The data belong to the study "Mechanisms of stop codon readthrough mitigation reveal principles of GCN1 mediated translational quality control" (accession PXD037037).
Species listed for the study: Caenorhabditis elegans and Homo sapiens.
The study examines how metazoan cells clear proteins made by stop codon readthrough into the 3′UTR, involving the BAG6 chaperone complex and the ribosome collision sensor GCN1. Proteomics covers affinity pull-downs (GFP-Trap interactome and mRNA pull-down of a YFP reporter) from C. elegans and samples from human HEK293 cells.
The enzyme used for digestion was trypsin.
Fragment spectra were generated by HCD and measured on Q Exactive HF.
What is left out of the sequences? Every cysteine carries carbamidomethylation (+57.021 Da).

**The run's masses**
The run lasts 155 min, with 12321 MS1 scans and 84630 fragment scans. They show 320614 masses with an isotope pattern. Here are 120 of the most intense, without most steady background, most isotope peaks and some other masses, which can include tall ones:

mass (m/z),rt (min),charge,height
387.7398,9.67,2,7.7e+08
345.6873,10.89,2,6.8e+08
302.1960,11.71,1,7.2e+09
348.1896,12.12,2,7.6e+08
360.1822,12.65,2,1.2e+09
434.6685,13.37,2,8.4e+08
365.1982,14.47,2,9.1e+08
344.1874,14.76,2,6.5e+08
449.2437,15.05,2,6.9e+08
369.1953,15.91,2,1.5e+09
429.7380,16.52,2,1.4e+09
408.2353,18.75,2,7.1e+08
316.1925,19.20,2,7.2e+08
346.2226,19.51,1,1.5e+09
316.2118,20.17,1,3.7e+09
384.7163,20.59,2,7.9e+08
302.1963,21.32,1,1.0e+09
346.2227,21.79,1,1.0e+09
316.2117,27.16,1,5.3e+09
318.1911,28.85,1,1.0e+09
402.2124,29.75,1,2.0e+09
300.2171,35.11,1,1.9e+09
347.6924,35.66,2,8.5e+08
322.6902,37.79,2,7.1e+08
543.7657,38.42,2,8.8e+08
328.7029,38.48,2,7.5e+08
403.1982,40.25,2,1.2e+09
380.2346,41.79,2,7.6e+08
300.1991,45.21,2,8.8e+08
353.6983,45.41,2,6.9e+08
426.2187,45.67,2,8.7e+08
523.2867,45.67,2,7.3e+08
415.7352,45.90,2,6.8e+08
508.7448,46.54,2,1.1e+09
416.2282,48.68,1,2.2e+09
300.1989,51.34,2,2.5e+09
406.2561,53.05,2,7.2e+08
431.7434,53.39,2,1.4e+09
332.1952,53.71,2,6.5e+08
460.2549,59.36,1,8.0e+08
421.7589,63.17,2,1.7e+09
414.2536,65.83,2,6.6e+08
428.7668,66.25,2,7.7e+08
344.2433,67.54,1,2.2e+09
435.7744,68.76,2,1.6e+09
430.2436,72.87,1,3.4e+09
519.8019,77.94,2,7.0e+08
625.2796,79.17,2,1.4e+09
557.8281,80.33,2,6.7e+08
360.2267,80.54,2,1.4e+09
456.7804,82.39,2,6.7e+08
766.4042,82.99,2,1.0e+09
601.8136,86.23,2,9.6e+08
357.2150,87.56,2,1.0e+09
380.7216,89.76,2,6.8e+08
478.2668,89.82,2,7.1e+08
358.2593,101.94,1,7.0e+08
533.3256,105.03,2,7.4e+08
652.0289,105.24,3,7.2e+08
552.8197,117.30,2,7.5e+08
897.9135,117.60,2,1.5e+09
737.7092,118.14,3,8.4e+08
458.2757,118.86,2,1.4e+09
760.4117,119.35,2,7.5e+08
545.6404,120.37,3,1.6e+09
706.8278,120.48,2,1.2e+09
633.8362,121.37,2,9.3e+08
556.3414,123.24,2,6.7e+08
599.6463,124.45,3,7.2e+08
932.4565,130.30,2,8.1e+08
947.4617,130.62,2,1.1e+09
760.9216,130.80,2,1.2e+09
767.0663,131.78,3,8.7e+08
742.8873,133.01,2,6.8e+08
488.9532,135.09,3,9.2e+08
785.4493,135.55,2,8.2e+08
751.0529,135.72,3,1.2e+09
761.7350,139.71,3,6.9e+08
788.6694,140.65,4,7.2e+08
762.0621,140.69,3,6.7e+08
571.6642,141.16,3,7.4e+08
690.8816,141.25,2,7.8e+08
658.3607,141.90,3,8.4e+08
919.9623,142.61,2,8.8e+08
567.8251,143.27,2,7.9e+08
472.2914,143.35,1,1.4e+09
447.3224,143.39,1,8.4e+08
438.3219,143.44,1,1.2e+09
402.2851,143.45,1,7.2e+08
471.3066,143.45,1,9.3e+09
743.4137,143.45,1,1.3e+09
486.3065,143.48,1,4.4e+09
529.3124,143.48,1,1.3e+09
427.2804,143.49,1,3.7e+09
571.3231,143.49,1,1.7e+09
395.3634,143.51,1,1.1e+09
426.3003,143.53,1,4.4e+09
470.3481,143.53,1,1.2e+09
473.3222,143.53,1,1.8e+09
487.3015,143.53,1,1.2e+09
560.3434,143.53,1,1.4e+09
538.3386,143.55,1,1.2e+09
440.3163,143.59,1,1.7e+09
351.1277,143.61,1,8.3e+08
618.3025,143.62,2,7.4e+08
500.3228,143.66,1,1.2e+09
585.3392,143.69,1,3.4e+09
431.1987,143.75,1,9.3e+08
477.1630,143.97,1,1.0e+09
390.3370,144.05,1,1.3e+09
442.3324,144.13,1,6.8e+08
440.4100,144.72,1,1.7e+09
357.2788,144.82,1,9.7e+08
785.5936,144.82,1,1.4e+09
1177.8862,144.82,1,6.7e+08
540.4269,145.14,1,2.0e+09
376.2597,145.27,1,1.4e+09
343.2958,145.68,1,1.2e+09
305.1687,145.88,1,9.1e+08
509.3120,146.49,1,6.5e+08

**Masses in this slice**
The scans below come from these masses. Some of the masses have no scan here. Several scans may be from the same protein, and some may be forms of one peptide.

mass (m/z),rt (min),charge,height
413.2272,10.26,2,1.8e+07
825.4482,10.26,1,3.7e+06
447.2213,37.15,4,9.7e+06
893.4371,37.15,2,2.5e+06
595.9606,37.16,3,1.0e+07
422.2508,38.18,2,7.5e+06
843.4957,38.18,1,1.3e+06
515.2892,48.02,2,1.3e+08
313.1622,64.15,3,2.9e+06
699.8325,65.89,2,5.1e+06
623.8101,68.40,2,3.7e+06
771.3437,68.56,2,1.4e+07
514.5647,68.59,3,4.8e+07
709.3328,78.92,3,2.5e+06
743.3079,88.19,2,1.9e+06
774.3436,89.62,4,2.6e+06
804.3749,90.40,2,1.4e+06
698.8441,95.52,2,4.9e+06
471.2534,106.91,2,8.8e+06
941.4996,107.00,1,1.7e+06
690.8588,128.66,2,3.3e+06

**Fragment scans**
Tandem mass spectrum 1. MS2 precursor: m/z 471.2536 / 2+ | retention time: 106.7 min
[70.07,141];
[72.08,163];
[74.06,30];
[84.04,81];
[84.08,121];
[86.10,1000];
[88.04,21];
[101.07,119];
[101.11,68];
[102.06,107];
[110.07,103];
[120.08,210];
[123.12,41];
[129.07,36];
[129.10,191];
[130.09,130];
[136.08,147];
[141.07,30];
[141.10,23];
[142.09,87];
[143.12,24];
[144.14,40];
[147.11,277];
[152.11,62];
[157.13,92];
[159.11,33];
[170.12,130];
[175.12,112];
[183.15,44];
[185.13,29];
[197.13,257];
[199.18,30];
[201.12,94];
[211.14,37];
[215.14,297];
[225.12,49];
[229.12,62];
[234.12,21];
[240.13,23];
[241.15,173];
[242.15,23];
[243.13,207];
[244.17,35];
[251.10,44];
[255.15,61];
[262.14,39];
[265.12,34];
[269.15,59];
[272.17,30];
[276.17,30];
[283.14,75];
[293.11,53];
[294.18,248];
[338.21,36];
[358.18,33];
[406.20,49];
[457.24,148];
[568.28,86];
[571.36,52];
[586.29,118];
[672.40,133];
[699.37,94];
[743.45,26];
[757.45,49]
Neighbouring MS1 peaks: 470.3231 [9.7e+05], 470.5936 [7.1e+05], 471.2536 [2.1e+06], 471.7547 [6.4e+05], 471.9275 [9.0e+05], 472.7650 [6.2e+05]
Peaks accounted for:
84.04,imm. E-H2O
84.08,imm. K-NH3
86.10,imm. L/I
101.11,imm. K
102.06,a1
120.08,imm. F
129.10,y1-H2O
130.09,y1-NH3
136.08,imm. Y
147.11,y1
215.14,a2
225.12,b2-H2O
243.13,b2
265.12,internal EY-CO
276.17,y2-H2O
293.11,internal EY
294.18,y2
338.21,b3-H2O
406.20,internal LEY
457.24,y3
568.28,y4-H2O
586.29,y4
699.37,y5
Ranking:
#1 ELLEYFK | 0.95
Protein: GB1/RHD3-type G domain-containing protein (atln-1, Q9BMU4)

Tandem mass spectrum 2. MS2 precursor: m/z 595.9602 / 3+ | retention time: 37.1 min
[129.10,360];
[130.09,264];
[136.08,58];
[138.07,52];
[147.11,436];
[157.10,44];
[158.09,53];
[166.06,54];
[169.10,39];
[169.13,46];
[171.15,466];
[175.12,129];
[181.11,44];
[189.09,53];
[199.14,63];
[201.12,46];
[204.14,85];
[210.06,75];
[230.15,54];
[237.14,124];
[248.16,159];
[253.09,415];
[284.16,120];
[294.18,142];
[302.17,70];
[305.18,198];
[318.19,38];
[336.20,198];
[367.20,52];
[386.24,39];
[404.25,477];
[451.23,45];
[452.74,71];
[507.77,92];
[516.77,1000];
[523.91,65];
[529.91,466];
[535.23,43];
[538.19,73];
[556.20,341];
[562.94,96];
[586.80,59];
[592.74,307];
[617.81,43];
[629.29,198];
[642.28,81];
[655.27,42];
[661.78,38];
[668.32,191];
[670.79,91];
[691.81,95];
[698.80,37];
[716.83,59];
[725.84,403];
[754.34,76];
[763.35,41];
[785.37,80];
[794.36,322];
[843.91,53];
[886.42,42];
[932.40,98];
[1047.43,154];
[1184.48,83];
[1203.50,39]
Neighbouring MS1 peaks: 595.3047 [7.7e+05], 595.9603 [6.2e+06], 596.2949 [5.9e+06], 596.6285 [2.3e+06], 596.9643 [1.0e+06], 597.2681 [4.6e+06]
Peaks accounted for:
129.10,y1-H2O
130.09,y1-NH3
147.11,y1
157.10,internal VG
171.15,a2
189.09,internal TS
199.14,b2
230.15,y2-H2O
237.14,internal VH
248.16,y2
253.09,internal HD
305.18,y3
318.19,b3-H2O
336.20,b3
386.24,y4-H2O
404.25,y4
451.23,b4
507.77,y9-H2O^2+
516.77,y9^2+
529.91,y14^3+
562.94,y15^3+
617.81,y11^2+
668.32,y12^2+
691.81,b12^2+
716.83,y13-H2O^2+
725.84,y13^2+
754.34,b7
763.35,y7
785.37,y14-H2O^2+
794.36,y14^2+
843.91,y15^2+
Ranking:
#1 VVHDTSDLRDEDVGTK | 0.99
Protein: T-complex protein 1 subunit gamma (cct-3, Q9N4J8)

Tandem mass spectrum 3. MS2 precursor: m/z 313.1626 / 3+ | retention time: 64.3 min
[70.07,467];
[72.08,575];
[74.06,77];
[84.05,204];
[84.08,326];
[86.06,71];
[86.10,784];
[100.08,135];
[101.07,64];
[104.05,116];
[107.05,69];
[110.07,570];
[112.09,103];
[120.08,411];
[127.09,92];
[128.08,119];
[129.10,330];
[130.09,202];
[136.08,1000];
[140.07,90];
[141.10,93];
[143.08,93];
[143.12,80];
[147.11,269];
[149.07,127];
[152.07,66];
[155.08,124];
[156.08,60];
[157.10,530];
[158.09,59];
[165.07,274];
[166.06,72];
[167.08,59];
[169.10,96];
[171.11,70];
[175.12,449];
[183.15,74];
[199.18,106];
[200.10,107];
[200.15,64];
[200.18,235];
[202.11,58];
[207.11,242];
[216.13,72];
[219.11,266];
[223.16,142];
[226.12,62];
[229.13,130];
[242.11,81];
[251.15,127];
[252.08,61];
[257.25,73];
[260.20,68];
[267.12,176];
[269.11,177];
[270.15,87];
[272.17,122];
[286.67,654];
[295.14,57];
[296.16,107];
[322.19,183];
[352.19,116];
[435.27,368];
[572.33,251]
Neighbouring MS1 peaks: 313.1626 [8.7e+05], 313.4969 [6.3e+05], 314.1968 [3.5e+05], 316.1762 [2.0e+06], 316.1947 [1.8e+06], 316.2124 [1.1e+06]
Peaks accounted for:
86.10,imm. L/I
104.05,imm. M
110.07,imm. H
112.09,imm. R-NH3
120.08,imm. F
136.08,imm. Y
158.09,y1-NH3
175.12,y1
207.11,a2
223.16,internal HI-CO
251.15,internal HI
269.11,internal MH
286.67,y4^2+
322.19,y2
352.19,y5^2+
435.27,y3
572.33,y4
Ranking:
#1 AYMHIFR | 0.99
Protein: GB1/RHD3-type G domain-containing protein (atln-1, Q9BMU4)

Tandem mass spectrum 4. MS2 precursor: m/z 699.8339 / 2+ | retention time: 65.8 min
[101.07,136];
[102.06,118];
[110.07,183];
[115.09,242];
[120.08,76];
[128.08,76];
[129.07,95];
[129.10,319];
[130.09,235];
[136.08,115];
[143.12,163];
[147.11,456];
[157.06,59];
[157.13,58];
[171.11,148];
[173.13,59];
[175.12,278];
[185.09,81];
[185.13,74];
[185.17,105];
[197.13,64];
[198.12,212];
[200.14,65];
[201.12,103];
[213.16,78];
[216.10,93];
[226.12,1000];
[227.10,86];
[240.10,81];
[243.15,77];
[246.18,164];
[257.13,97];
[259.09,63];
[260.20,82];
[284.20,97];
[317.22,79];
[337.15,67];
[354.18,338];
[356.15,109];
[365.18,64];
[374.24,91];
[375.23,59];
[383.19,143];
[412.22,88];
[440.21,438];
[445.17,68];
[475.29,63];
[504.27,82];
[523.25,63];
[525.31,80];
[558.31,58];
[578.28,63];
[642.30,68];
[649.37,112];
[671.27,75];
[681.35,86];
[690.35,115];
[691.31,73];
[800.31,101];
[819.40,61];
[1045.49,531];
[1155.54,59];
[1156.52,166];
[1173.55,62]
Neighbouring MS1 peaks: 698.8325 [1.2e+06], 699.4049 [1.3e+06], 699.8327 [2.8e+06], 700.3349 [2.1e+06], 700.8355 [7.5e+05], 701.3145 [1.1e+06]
Peaks accounted for:
101.07,imm. Q
102.06,imm. E
129.10,y1-H2O
130.09,y1-NH3
147.11,y1
198.12,a2
226.12,b2
246.18,y2
257.13,internal QQ
259.09,internal EE
337.15,b3-NH3
354.18,b3
356.15,internal PEE
375.23,y3
445.17,internal EEW
504.27,y4
523.25,y8^2+
578.28,y9-H2O^2+
642.30,y10-H2O^2+
690.35,y5
691.31,precursor-NH3^2+
819.40,y6
1045.49,y8
1155.54,y9-H2O
1156.52,y9-NH3
1173.55,y9
Ranking:
#1 PQQPEEWEEVK | 0.99
Protein: La-related protein 1 (larp-1, D5MCN2)

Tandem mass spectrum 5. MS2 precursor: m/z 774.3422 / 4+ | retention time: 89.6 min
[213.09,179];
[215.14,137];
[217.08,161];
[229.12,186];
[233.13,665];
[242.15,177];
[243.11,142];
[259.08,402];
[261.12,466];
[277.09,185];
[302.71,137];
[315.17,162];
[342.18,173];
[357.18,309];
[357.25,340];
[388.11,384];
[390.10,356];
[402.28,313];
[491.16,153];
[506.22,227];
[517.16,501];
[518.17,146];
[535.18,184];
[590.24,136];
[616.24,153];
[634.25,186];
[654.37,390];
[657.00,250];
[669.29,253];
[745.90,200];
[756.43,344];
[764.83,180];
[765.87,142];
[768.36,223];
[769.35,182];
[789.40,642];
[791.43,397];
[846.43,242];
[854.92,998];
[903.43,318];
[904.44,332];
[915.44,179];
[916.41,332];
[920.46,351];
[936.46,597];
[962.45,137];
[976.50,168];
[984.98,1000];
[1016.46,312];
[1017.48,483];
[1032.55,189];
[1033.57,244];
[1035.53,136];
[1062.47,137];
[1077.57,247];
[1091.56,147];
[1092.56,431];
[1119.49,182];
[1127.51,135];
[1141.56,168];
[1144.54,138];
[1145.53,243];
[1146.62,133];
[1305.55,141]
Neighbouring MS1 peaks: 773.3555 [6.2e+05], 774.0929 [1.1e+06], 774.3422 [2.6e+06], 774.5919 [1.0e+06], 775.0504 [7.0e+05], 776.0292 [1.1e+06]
Peaks accounted for:
213.09,b2-CH4SO
217.08,internal DT
229.12,internal EV
233.13,internal PY-CO
259.08,b2-H2O
261.12,internal PY
277.09,b2
357.18,internal NEL
388.11,b3-H2O
402.28,y3
517.16,b4-H2O
535.18,b4
616.24,b5-H2O
634.25,b5
654.37,y5
657.00,y16^3+
745.90,y12^2+
769.35,precursor-H2O^4+
789.40,y13^2+
791.43,y6
846.43,y14-NH3^2+
854.92,y14^2+
903.43,y7-NH3
904.44,y7-NH3 isotope
920.46,y7
936.46,y15^2+
984.98,y16^2+
1033.57,y8
1035.53,y17^2+
1146.62,y9
Ranking:
#1 EM(ox)EEVCGGDTPYMSTNELLEHHDRVK at M+2 | 0.99
Protein: GB1/RHD3-type G domain-containing protein (atln-1, Q9BMU4)

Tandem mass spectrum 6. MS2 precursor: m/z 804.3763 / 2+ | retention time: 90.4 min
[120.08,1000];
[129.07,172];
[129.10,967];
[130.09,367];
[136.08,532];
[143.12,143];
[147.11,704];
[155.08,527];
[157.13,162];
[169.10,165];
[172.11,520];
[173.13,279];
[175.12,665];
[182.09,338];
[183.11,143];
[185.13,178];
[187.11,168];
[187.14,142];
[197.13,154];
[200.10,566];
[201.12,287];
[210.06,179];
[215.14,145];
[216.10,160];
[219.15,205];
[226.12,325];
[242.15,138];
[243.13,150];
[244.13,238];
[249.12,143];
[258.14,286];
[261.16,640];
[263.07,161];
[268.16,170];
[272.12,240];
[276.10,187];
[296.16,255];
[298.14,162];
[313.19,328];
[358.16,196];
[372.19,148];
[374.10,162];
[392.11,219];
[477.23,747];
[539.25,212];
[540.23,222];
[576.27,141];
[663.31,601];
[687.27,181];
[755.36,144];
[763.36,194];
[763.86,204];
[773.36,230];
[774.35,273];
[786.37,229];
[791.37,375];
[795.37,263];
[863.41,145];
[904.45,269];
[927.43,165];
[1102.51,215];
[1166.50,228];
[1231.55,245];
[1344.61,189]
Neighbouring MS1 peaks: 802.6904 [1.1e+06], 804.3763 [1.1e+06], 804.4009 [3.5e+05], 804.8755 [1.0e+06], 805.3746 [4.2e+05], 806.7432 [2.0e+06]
Peaks accounted for:
129.10,y1-H2O
130.09,y1-NH3
147.11,y1
157.13,internal AL-CO
172.11,a2
182.09,b2-H2O
185.13,internal AL
200.10,b2
215.14,internal LE-CO
242.15,internal IQ
243.13,internal LE
244.13,y2-NH3
261.16,y2
263.07,internal DM(ox)
296.16,b3-NH3
313.19,b3
358.16,internal LED
372.19,y3-H2O
374.10,internal EDM(ox)-H2O
392.11,internal EDM(ox)
477.23,y4
539.25,b5-H2O
540.23,b5-NH3
663.31,y5
687.27,b6-NH3
773.36,y6-H2O
774.35,y6-NH3
791.37,y6
795.37,precursor-H2O^2+
904.45,y7
927.43,b8-H2O
1166.50,y9
1231.55,y10-CH4SO
Ranking:
#1 QALEDM(ox)IQWSENK | 0.99
Protein: T-complex protein 1 subunit gamma (cct-3, Q9N4J8)

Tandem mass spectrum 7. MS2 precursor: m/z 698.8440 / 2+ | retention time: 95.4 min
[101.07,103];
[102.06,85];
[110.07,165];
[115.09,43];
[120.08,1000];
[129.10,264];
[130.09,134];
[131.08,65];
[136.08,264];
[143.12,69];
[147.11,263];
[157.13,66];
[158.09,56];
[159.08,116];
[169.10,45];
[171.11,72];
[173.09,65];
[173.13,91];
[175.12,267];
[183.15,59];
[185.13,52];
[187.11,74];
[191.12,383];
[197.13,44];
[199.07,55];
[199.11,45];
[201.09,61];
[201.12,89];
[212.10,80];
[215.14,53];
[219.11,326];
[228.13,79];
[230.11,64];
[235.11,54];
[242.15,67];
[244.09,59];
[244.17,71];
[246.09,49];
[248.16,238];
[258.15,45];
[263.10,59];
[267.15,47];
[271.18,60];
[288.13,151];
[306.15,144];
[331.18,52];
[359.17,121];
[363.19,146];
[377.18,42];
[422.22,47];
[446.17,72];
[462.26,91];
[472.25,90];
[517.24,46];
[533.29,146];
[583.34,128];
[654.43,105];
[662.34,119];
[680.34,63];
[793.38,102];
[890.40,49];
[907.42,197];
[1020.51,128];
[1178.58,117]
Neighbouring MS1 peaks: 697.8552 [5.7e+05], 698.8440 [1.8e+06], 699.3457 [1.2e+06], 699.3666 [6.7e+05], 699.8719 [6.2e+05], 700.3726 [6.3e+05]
Peaks accounted for:
102.06,imm. E
120.08,imm. F
129.10,y1-H2O
130.09,y1-NH3
131.08,internal AS-CO
143.12,internal AV-CO
147.11,y1
157.13,internal AL-CO
159.08,internal AS
171.11,internal AV
173.09,internal EA-CO
185.13,internal AL
191.12,a2
201.09,internal EA
212.10,internal ASA-H2O
219.11,b2
228.13,internal LN
230.11,internal ASA
246.09,internal NM
248.16,y2
288.13,b3-H2O
306.15,b3
359.17,b4-H2O
363.19,y3
377.18,b4
446.17,internal NMEA
462.26,y4
472.25,b5-H2O
533.29,y5
662.34,y6
793.38,y7
890.40,y8-NH3
907.42,y8
1020.51,y9
1178.58,y11
Ranking:
#1 FASALNMEAVDTK | 0.99
Protein: Carboxylesterase type B domain-containing protein (cest-25, Q9BL43)

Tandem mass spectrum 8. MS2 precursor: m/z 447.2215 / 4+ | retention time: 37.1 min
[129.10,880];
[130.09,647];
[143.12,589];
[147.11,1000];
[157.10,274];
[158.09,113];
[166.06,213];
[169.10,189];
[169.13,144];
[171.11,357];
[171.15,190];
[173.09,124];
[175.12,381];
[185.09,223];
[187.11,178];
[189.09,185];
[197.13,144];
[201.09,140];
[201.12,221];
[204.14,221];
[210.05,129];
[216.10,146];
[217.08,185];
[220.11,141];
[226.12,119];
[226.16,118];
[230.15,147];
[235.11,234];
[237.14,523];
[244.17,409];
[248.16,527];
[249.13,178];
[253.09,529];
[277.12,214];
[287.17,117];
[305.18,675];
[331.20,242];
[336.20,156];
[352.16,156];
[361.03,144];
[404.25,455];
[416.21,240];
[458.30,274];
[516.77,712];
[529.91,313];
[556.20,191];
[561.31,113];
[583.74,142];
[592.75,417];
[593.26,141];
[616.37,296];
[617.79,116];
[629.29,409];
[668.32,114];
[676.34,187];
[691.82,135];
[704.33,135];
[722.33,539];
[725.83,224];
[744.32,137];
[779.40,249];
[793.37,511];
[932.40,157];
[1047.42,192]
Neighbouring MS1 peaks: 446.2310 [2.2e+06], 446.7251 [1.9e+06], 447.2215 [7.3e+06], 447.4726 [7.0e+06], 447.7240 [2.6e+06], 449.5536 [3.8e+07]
The same neutral mass as scan 2, in a different charge state and at about the same time. Recurring here: scan 2's y2, y3, y4, y9^2+, y11^2+, y12^2+, y13^2+ and y14^3+.
Peaks accounted for:
129.10,y1-H2O
130.09,y1-NH3
147.11,y1
171.15,a2
226.12,b4^2+
230.15,y2-H2O
248.16,y2
287.17,y3-H2O
305.18,y3
336.20,b3
352.16,internal VHD
404.25,y4
516.77,y9^2+
529.91,y14^3+
617.79,y11^2+
668.32,y12^2+
691.82,b12^2+
725.83,y13^2+
Ranking:
#1 VVHDTSDLRDEDVGTK | 0.99
Protein: T-complex protein 1 subunit gamma (cct-3, Q9N4J8)

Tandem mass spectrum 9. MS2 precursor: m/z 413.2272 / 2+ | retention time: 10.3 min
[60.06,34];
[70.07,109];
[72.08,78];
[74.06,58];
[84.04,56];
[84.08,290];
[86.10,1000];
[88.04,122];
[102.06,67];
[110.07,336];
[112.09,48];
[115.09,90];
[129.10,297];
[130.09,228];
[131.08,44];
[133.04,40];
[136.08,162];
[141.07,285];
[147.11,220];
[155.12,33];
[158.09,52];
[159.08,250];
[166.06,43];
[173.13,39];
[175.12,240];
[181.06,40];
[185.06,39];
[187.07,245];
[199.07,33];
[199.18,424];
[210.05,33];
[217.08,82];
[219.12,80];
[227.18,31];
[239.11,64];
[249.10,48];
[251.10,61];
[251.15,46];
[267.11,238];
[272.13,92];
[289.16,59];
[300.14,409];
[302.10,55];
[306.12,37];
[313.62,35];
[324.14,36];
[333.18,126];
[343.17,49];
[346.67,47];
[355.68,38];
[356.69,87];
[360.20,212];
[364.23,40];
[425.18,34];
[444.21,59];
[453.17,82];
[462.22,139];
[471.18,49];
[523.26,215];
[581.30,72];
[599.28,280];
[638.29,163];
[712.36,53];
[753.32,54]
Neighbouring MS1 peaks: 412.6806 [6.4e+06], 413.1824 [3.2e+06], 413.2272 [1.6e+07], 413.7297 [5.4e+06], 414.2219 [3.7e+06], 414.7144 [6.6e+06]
Peaks accounted for:
84.04,imm. E-H2O
84.08,imm. K-NH3
86.10,imm. L/I
102.06,imm. E
110.07,imm. H
129.10,y1-H2O
130.09,y1-NH3
147.11,y1
159.08,internal EG-CO
187.07,internal EG
199.18,a2
227.18,b2
239.11,internal HE-CO
249.10,internal HE-H2O
251.15,internal IH
267.11,internal HE
300.14,y5^2+
333.18,y3
356.69,y6^2+
364.23,b3
444.21,y4-H2O
462.22,y4
599.28,y5
712.36,y6
Ranking:
#1 LIHEGEK | 0.99
Protein: Carboxylesterase type B domain-containing protein (cest-25, Q9BL43)

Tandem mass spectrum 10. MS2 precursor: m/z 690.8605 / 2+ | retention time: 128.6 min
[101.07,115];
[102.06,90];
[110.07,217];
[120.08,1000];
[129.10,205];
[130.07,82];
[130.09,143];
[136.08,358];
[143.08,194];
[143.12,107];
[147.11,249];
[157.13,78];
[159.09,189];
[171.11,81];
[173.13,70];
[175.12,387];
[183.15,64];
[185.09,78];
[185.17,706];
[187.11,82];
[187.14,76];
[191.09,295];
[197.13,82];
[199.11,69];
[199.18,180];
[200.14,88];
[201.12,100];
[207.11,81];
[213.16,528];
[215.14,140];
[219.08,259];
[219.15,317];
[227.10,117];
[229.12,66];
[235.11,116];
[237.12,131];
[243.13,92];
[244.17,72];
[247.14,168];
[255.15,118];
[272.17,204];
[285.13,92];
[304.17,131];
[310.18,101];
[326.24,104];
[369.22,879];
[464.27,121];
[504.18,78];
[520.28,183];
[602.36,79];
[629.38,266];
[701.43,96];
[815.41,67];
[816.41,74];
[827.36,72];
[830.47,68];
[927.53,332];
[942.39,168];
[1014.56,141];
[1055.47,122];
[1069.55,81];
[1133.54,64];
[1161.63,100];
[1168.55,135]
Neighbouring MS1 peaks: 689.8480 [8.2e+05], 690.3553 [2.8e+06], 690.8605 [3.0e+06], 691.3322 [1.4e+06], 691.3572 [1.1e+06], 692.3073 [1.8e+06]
Peaks accounted for:
102.06,imm. E
129.10,y1-H2O
130.09,y1-NH3
136.08,imm. Y
147.11,y1
185.17,a2
213.16,b2
310.18,y2
326.24,b3
504.18,internal LDCN(deam)
827.36,y6
942.39,y7
1055.47,y8
1168.55,y9
Ranking:
#1 IVLLDCN(deam)LEYK | 0.95
Protein: T-complex protein 1 subunit gamma (cct-3, Q9N4J8)

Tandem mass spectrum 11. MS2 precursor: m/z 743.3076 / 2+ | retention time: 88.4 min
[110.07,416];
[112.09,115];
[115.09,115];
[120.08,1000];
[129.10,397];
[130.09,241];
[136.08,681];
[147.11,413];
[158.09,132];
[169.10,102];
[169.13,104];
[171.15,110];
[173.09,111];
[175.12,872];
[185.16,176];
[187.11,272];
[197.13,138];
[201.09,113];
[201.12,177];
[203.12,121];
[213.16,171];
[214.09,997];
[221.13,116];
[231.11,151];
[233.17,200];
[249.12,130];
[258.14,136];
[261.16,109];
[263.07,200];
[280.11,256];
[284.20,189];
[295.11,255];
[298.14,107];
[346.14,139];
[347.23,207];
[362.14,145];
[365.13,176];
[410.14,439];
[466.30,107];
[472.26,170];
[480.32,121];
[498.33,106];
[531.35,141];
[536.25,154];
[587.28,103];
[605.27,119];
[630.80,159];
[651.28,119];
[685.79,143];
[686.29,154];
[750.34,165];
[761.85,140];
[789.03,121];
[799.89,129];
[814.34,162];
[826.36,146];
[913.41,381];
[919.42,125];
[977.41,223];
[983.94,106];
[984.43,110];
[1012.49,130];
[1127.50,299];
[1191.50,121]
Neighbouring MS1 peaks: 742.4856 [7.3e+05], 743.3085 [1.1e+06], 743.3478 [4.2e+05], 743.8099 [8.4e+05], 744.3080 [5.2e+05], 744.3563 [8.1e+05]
Peaks accounted for:
112.09,imm. R-NH3
120.08,imm. F
136.08,imm. Y
158.09,y1-NH3
175.12,y1
231.11,b2-CH4SO
295.11,b2
362.14,internal M(ox)DV
410.14,b3
472.26,y4-CH4SO
536.25,y4
587.28,y5-CH4SO
651.28,y5
750.34,y6-CH4SO
814.34,y6
913.41,y7-CH4SO
977.41,y7
1127.50,y9-CH4SO
1191.50,y9
Ranking:
#1 FM(ox)DVYYDVM(ox)DR | 0.99
Protein: NTF2-related export protein (nxt-1, Q9U757)

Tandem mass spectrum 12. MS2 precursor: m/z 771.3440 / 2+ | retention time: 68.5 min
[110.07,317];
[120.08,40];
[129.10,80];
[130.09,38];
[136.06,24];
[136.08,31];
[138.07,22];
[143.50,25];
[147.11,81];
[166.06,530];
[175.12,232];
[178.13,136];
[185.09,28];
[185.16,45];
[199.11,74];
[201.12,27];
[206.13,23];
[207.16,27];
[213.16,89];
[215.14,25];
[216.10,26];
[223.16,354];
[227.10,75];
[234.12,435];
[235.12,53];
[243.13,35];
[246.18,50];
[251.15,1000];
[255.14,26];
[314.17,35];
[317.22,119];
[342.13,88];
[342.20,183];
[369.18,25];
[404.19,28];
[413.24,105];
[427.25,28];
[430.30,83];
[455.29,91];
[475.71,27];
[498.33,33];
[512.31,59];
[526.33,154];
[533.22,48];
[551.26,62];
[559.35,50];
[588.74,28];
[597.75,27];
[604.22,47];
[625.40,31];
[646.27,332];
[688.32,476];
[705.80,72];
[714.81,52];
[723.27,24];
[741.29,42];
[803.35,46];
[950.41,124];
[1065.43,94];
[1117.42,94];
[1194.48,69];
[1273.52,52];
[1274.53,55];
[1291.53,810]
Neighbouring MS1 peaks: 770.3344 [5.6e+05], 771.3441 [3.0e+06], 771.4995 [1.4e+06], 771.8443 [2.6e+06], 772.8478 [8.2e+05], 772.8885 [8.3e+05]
Peaks accounted for:
110.07,imm. H
120.08,imm. F
175.12,y1
199.11,internal PE-CO
223.16,a2
227.10,internal PE
251.15,b2
342.13,internal PED
404.19,y3
475.71,y7^2+
533.22,y8^2+
551.26,y4
588.74,y9-H2O^2+
597.75,y9^2+
646.27,y10^2+
688.32,y5
705.80,y11-H2O^2+
714.81,y11^2+
741.29,internal PEDFDH
803.35,y6
950.41,y7
1065.43,y8
1194.48,y9
1273.52,y10-H2O
1274.53,y10-H2O isotope
1291.53,y10
Ranking:
#1 LHPEDFDHFNDR | 0.99
Protein: NADH dehydrogenase [ubiquinone] 1 subunit C2 (nduc-2, Q9BL33)

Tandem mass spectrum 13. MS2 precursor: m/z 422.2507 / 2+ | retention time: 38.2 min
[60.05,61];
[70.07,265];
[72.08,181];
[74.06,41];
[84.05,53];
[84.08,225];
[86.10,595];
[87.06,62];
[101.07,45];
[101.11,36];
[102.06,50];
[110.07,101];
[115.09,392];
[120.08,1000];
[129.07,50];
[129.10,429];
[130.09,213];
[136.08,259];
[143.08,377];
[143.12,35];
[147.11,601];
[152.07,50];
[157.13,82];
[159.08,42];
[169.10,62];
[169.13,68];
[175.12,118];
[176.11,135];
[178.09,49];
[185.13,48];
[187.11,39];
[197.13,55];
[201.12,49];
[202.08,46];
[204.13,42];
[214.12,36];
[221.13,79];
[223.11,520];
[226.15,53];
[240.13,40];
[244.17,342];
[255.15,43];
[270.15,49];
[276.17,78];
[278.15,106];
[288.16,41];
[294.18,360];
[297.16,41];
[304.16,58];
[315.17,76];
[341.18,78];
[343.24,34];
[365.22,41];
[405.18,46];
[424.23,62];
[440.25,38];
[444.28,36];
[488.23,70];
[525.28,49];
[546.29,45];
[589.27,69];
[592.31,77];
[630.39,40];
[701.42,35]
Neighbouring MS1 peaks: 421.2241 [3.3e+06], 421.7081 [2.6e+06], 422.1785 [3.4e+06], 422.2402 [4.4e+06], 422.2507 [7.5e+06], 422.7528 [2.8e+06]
Peaks accounted for:
60.05,imm. S
70.07,imm. P
72.08,imm. V
74.06,imm. T
84.08,imm. K-NH3
101.11,imm. K
115.09,a2
129.10,y1-H2O
130.09,y1-NH3
143.08,b2
147.11,y1
214.12,b3
226.15,y2-H2O
244.17,y2
270.15,internal SVT-H2O
288.16,internal SVT
343.24,y3
444.28,y4
630.39,y6
701.42,y7
Ranking:
#1 AAASVTVPK | 0.99
Protein: La-related protein 1 (larp-1, D5MCN2)

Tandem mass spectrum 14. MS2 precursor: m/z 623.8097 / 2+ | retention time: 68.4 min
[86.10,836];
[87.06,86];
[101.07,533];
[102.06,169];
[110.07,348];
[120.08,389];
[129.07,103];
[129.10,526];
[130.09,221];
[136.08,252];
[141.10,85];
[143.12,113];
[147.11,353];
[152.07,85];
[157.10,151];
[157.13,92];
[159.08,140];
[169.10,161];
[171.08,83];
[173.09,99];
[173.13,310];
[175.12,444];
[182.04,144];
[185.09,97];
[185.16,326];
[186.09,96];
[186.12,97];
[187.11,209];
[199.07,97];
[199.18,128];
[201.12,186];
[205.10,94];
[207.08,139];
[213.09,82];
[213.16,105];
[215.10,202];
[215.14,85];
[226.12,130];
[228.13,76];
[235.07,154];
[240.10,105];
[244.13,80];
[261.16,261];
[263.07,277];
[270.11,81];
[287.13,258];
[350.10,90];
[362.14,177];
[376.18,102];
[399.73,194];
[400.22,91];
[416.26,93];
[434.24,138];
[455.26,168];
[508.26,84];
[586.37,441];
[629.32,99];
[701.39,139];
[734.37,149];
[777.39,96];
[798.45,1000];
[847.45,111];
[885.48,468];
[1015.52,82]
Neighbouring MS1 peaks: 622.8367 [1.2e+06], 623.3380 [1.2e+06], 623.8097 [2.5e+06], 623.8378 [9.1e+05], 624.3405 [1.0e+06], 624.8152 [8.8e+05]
Peaks accounted for:
86.10,imm. L/I
101.07,imm. Q
175.12,y1
187.11,a2
215.10,b2
270.11,internal PDG
350.10,internal DM(ox)S
362.14,b3
399.73,y7^2+
416.26,y3
434.24,y8-H2O^2+
586.37,y5
701.39,y6
798.45,y7
885.48,y8
Ranking:
#1 VDM(ox)SPDGLQIR | 0.99
Protein: La-related protein 1 (larp-1, D5MCN2)

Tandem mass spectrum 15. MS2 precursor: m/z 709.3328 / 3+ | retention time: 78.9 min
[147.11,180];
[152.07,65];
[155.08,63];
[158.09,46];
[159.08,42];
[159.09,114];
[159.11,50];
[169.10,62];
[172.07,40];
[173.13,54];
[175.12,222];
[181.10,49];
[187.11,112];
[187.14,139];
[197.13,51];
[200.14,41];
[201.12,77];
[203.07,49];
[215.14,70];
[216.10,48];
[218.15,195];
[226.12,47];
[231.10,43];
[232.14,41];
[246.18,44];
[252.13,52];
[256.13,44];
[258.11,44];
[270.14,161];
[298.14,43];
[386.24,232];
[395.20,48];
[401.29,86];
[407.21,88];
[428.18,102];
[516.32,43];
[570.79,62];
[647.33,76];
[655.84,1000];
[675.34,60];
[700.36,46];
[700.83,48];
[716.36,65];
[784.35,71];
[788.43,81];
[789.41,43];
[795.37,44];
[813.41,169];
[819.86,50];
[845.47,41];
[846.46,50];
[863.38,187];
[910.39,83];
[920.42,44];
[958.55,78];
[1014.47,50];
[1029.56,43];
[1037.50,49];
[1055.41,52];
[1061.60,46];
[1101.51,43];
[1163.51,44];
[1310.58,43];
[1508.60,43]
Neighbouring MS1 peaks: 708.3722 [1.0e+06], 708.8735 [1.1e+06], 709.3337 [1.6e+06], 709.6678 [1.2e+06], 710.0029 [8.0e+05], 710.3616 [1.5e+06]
Peaks accounted for:
147.11,y1
159.11,a2
169.10,b2-H2O
187.11,b2
200.14,y2-H2O
201.12,y2-NH3
218.15,y2
270.14,b3-H2O
395.20,y7^2+
784.35,y13^2+
819.86,y14^2+
863.38,y15^2+
920.42,y8
1163.51,y10
1310.58,y11
Ranking:
#1 VSTISAEQFNEMRGNEDAK | 0.99
Protein: La-related protein 1 (larp-1, D5MCN2)

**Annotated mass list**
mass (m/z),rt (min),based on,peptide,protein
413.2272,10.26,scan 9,LIHEGEK,cest-25
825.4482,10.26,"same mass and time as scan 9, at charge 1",LIHEGEK,cest-25
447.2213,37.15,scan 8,VVHDTSDLRDEDVGTK,cct-3
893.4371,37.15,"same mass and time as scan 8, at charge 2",VVHDTSDLRDEDVGTK,cct-3
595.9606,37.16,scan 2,VVHDTSDLRDEDVGTK,cct-3
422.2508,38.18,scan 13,AAASVTVPK,larp-1
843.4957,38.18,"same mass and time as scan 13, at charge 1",AAASVTVPK,larp-1
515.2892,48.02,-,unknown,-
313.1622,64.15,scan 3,AYMHIFR,atln-1
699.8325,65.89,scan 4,PQQPEEWEEVK,larp-1
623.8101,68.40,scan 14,VDM(ox)SPDGLQIR,larp-1
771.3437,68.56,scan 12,LHPEDFDHFNDR,nduc-2
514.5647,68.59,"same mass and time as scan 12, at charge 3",LHPEDFDHFNDR,nduc-2
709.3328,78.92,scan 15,VSTISAEQFNEMRGNEDAK,larp-1
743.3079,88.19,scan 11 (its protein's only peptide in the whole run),FM(ox)DVYYDVM(ox)DR,nxt-1 (rests on one peptide)
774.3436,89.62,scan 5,EM(ox)EEVCGGDTPYMSTNELLEHHDRVK at M+2,atln-1
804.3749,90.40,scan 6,QALEDM(ox)IQWSENK,cct-3
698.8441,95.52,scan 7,FASALNMEAVDTK,cest-25
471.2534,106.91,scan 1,ELLEYFK,atln-1
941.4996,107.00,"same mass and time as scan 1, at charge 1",ELLEYFK,atln-1
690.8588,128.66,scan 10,IVLLDCN(deam)LEYK,cct-3

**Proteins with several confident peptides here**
- Scans 1, 3 and 5: 3 peptides of GB1/RHD3-type G domain-containing protein (atln-1, Q9BMU4). These scans cover residues 335-348 and 381-406 of its 573 residues.
- Scans 2, 6, 8 and 10: 3 peptides of T-complex protein 1 subunit gamma (cct-3, Q9N4J8). These scans cover residues 130-142, 241-251 and 334-349 of its 543 residues.
- Scans 4, 13, 14 and 15: 4 peptides of La-related protein 1 (larp-1, D5MCN2). These scans cover residues 643-653, 707-717, 858-876 and 907-915 of its 1150 residues.
- Scans 7 and 9: 2 peptides of Carboxylesterase type B domain-containing protein (cest-25, Q9BL43). These scans cover residues 31-37 and 279-291 of its 550 residues.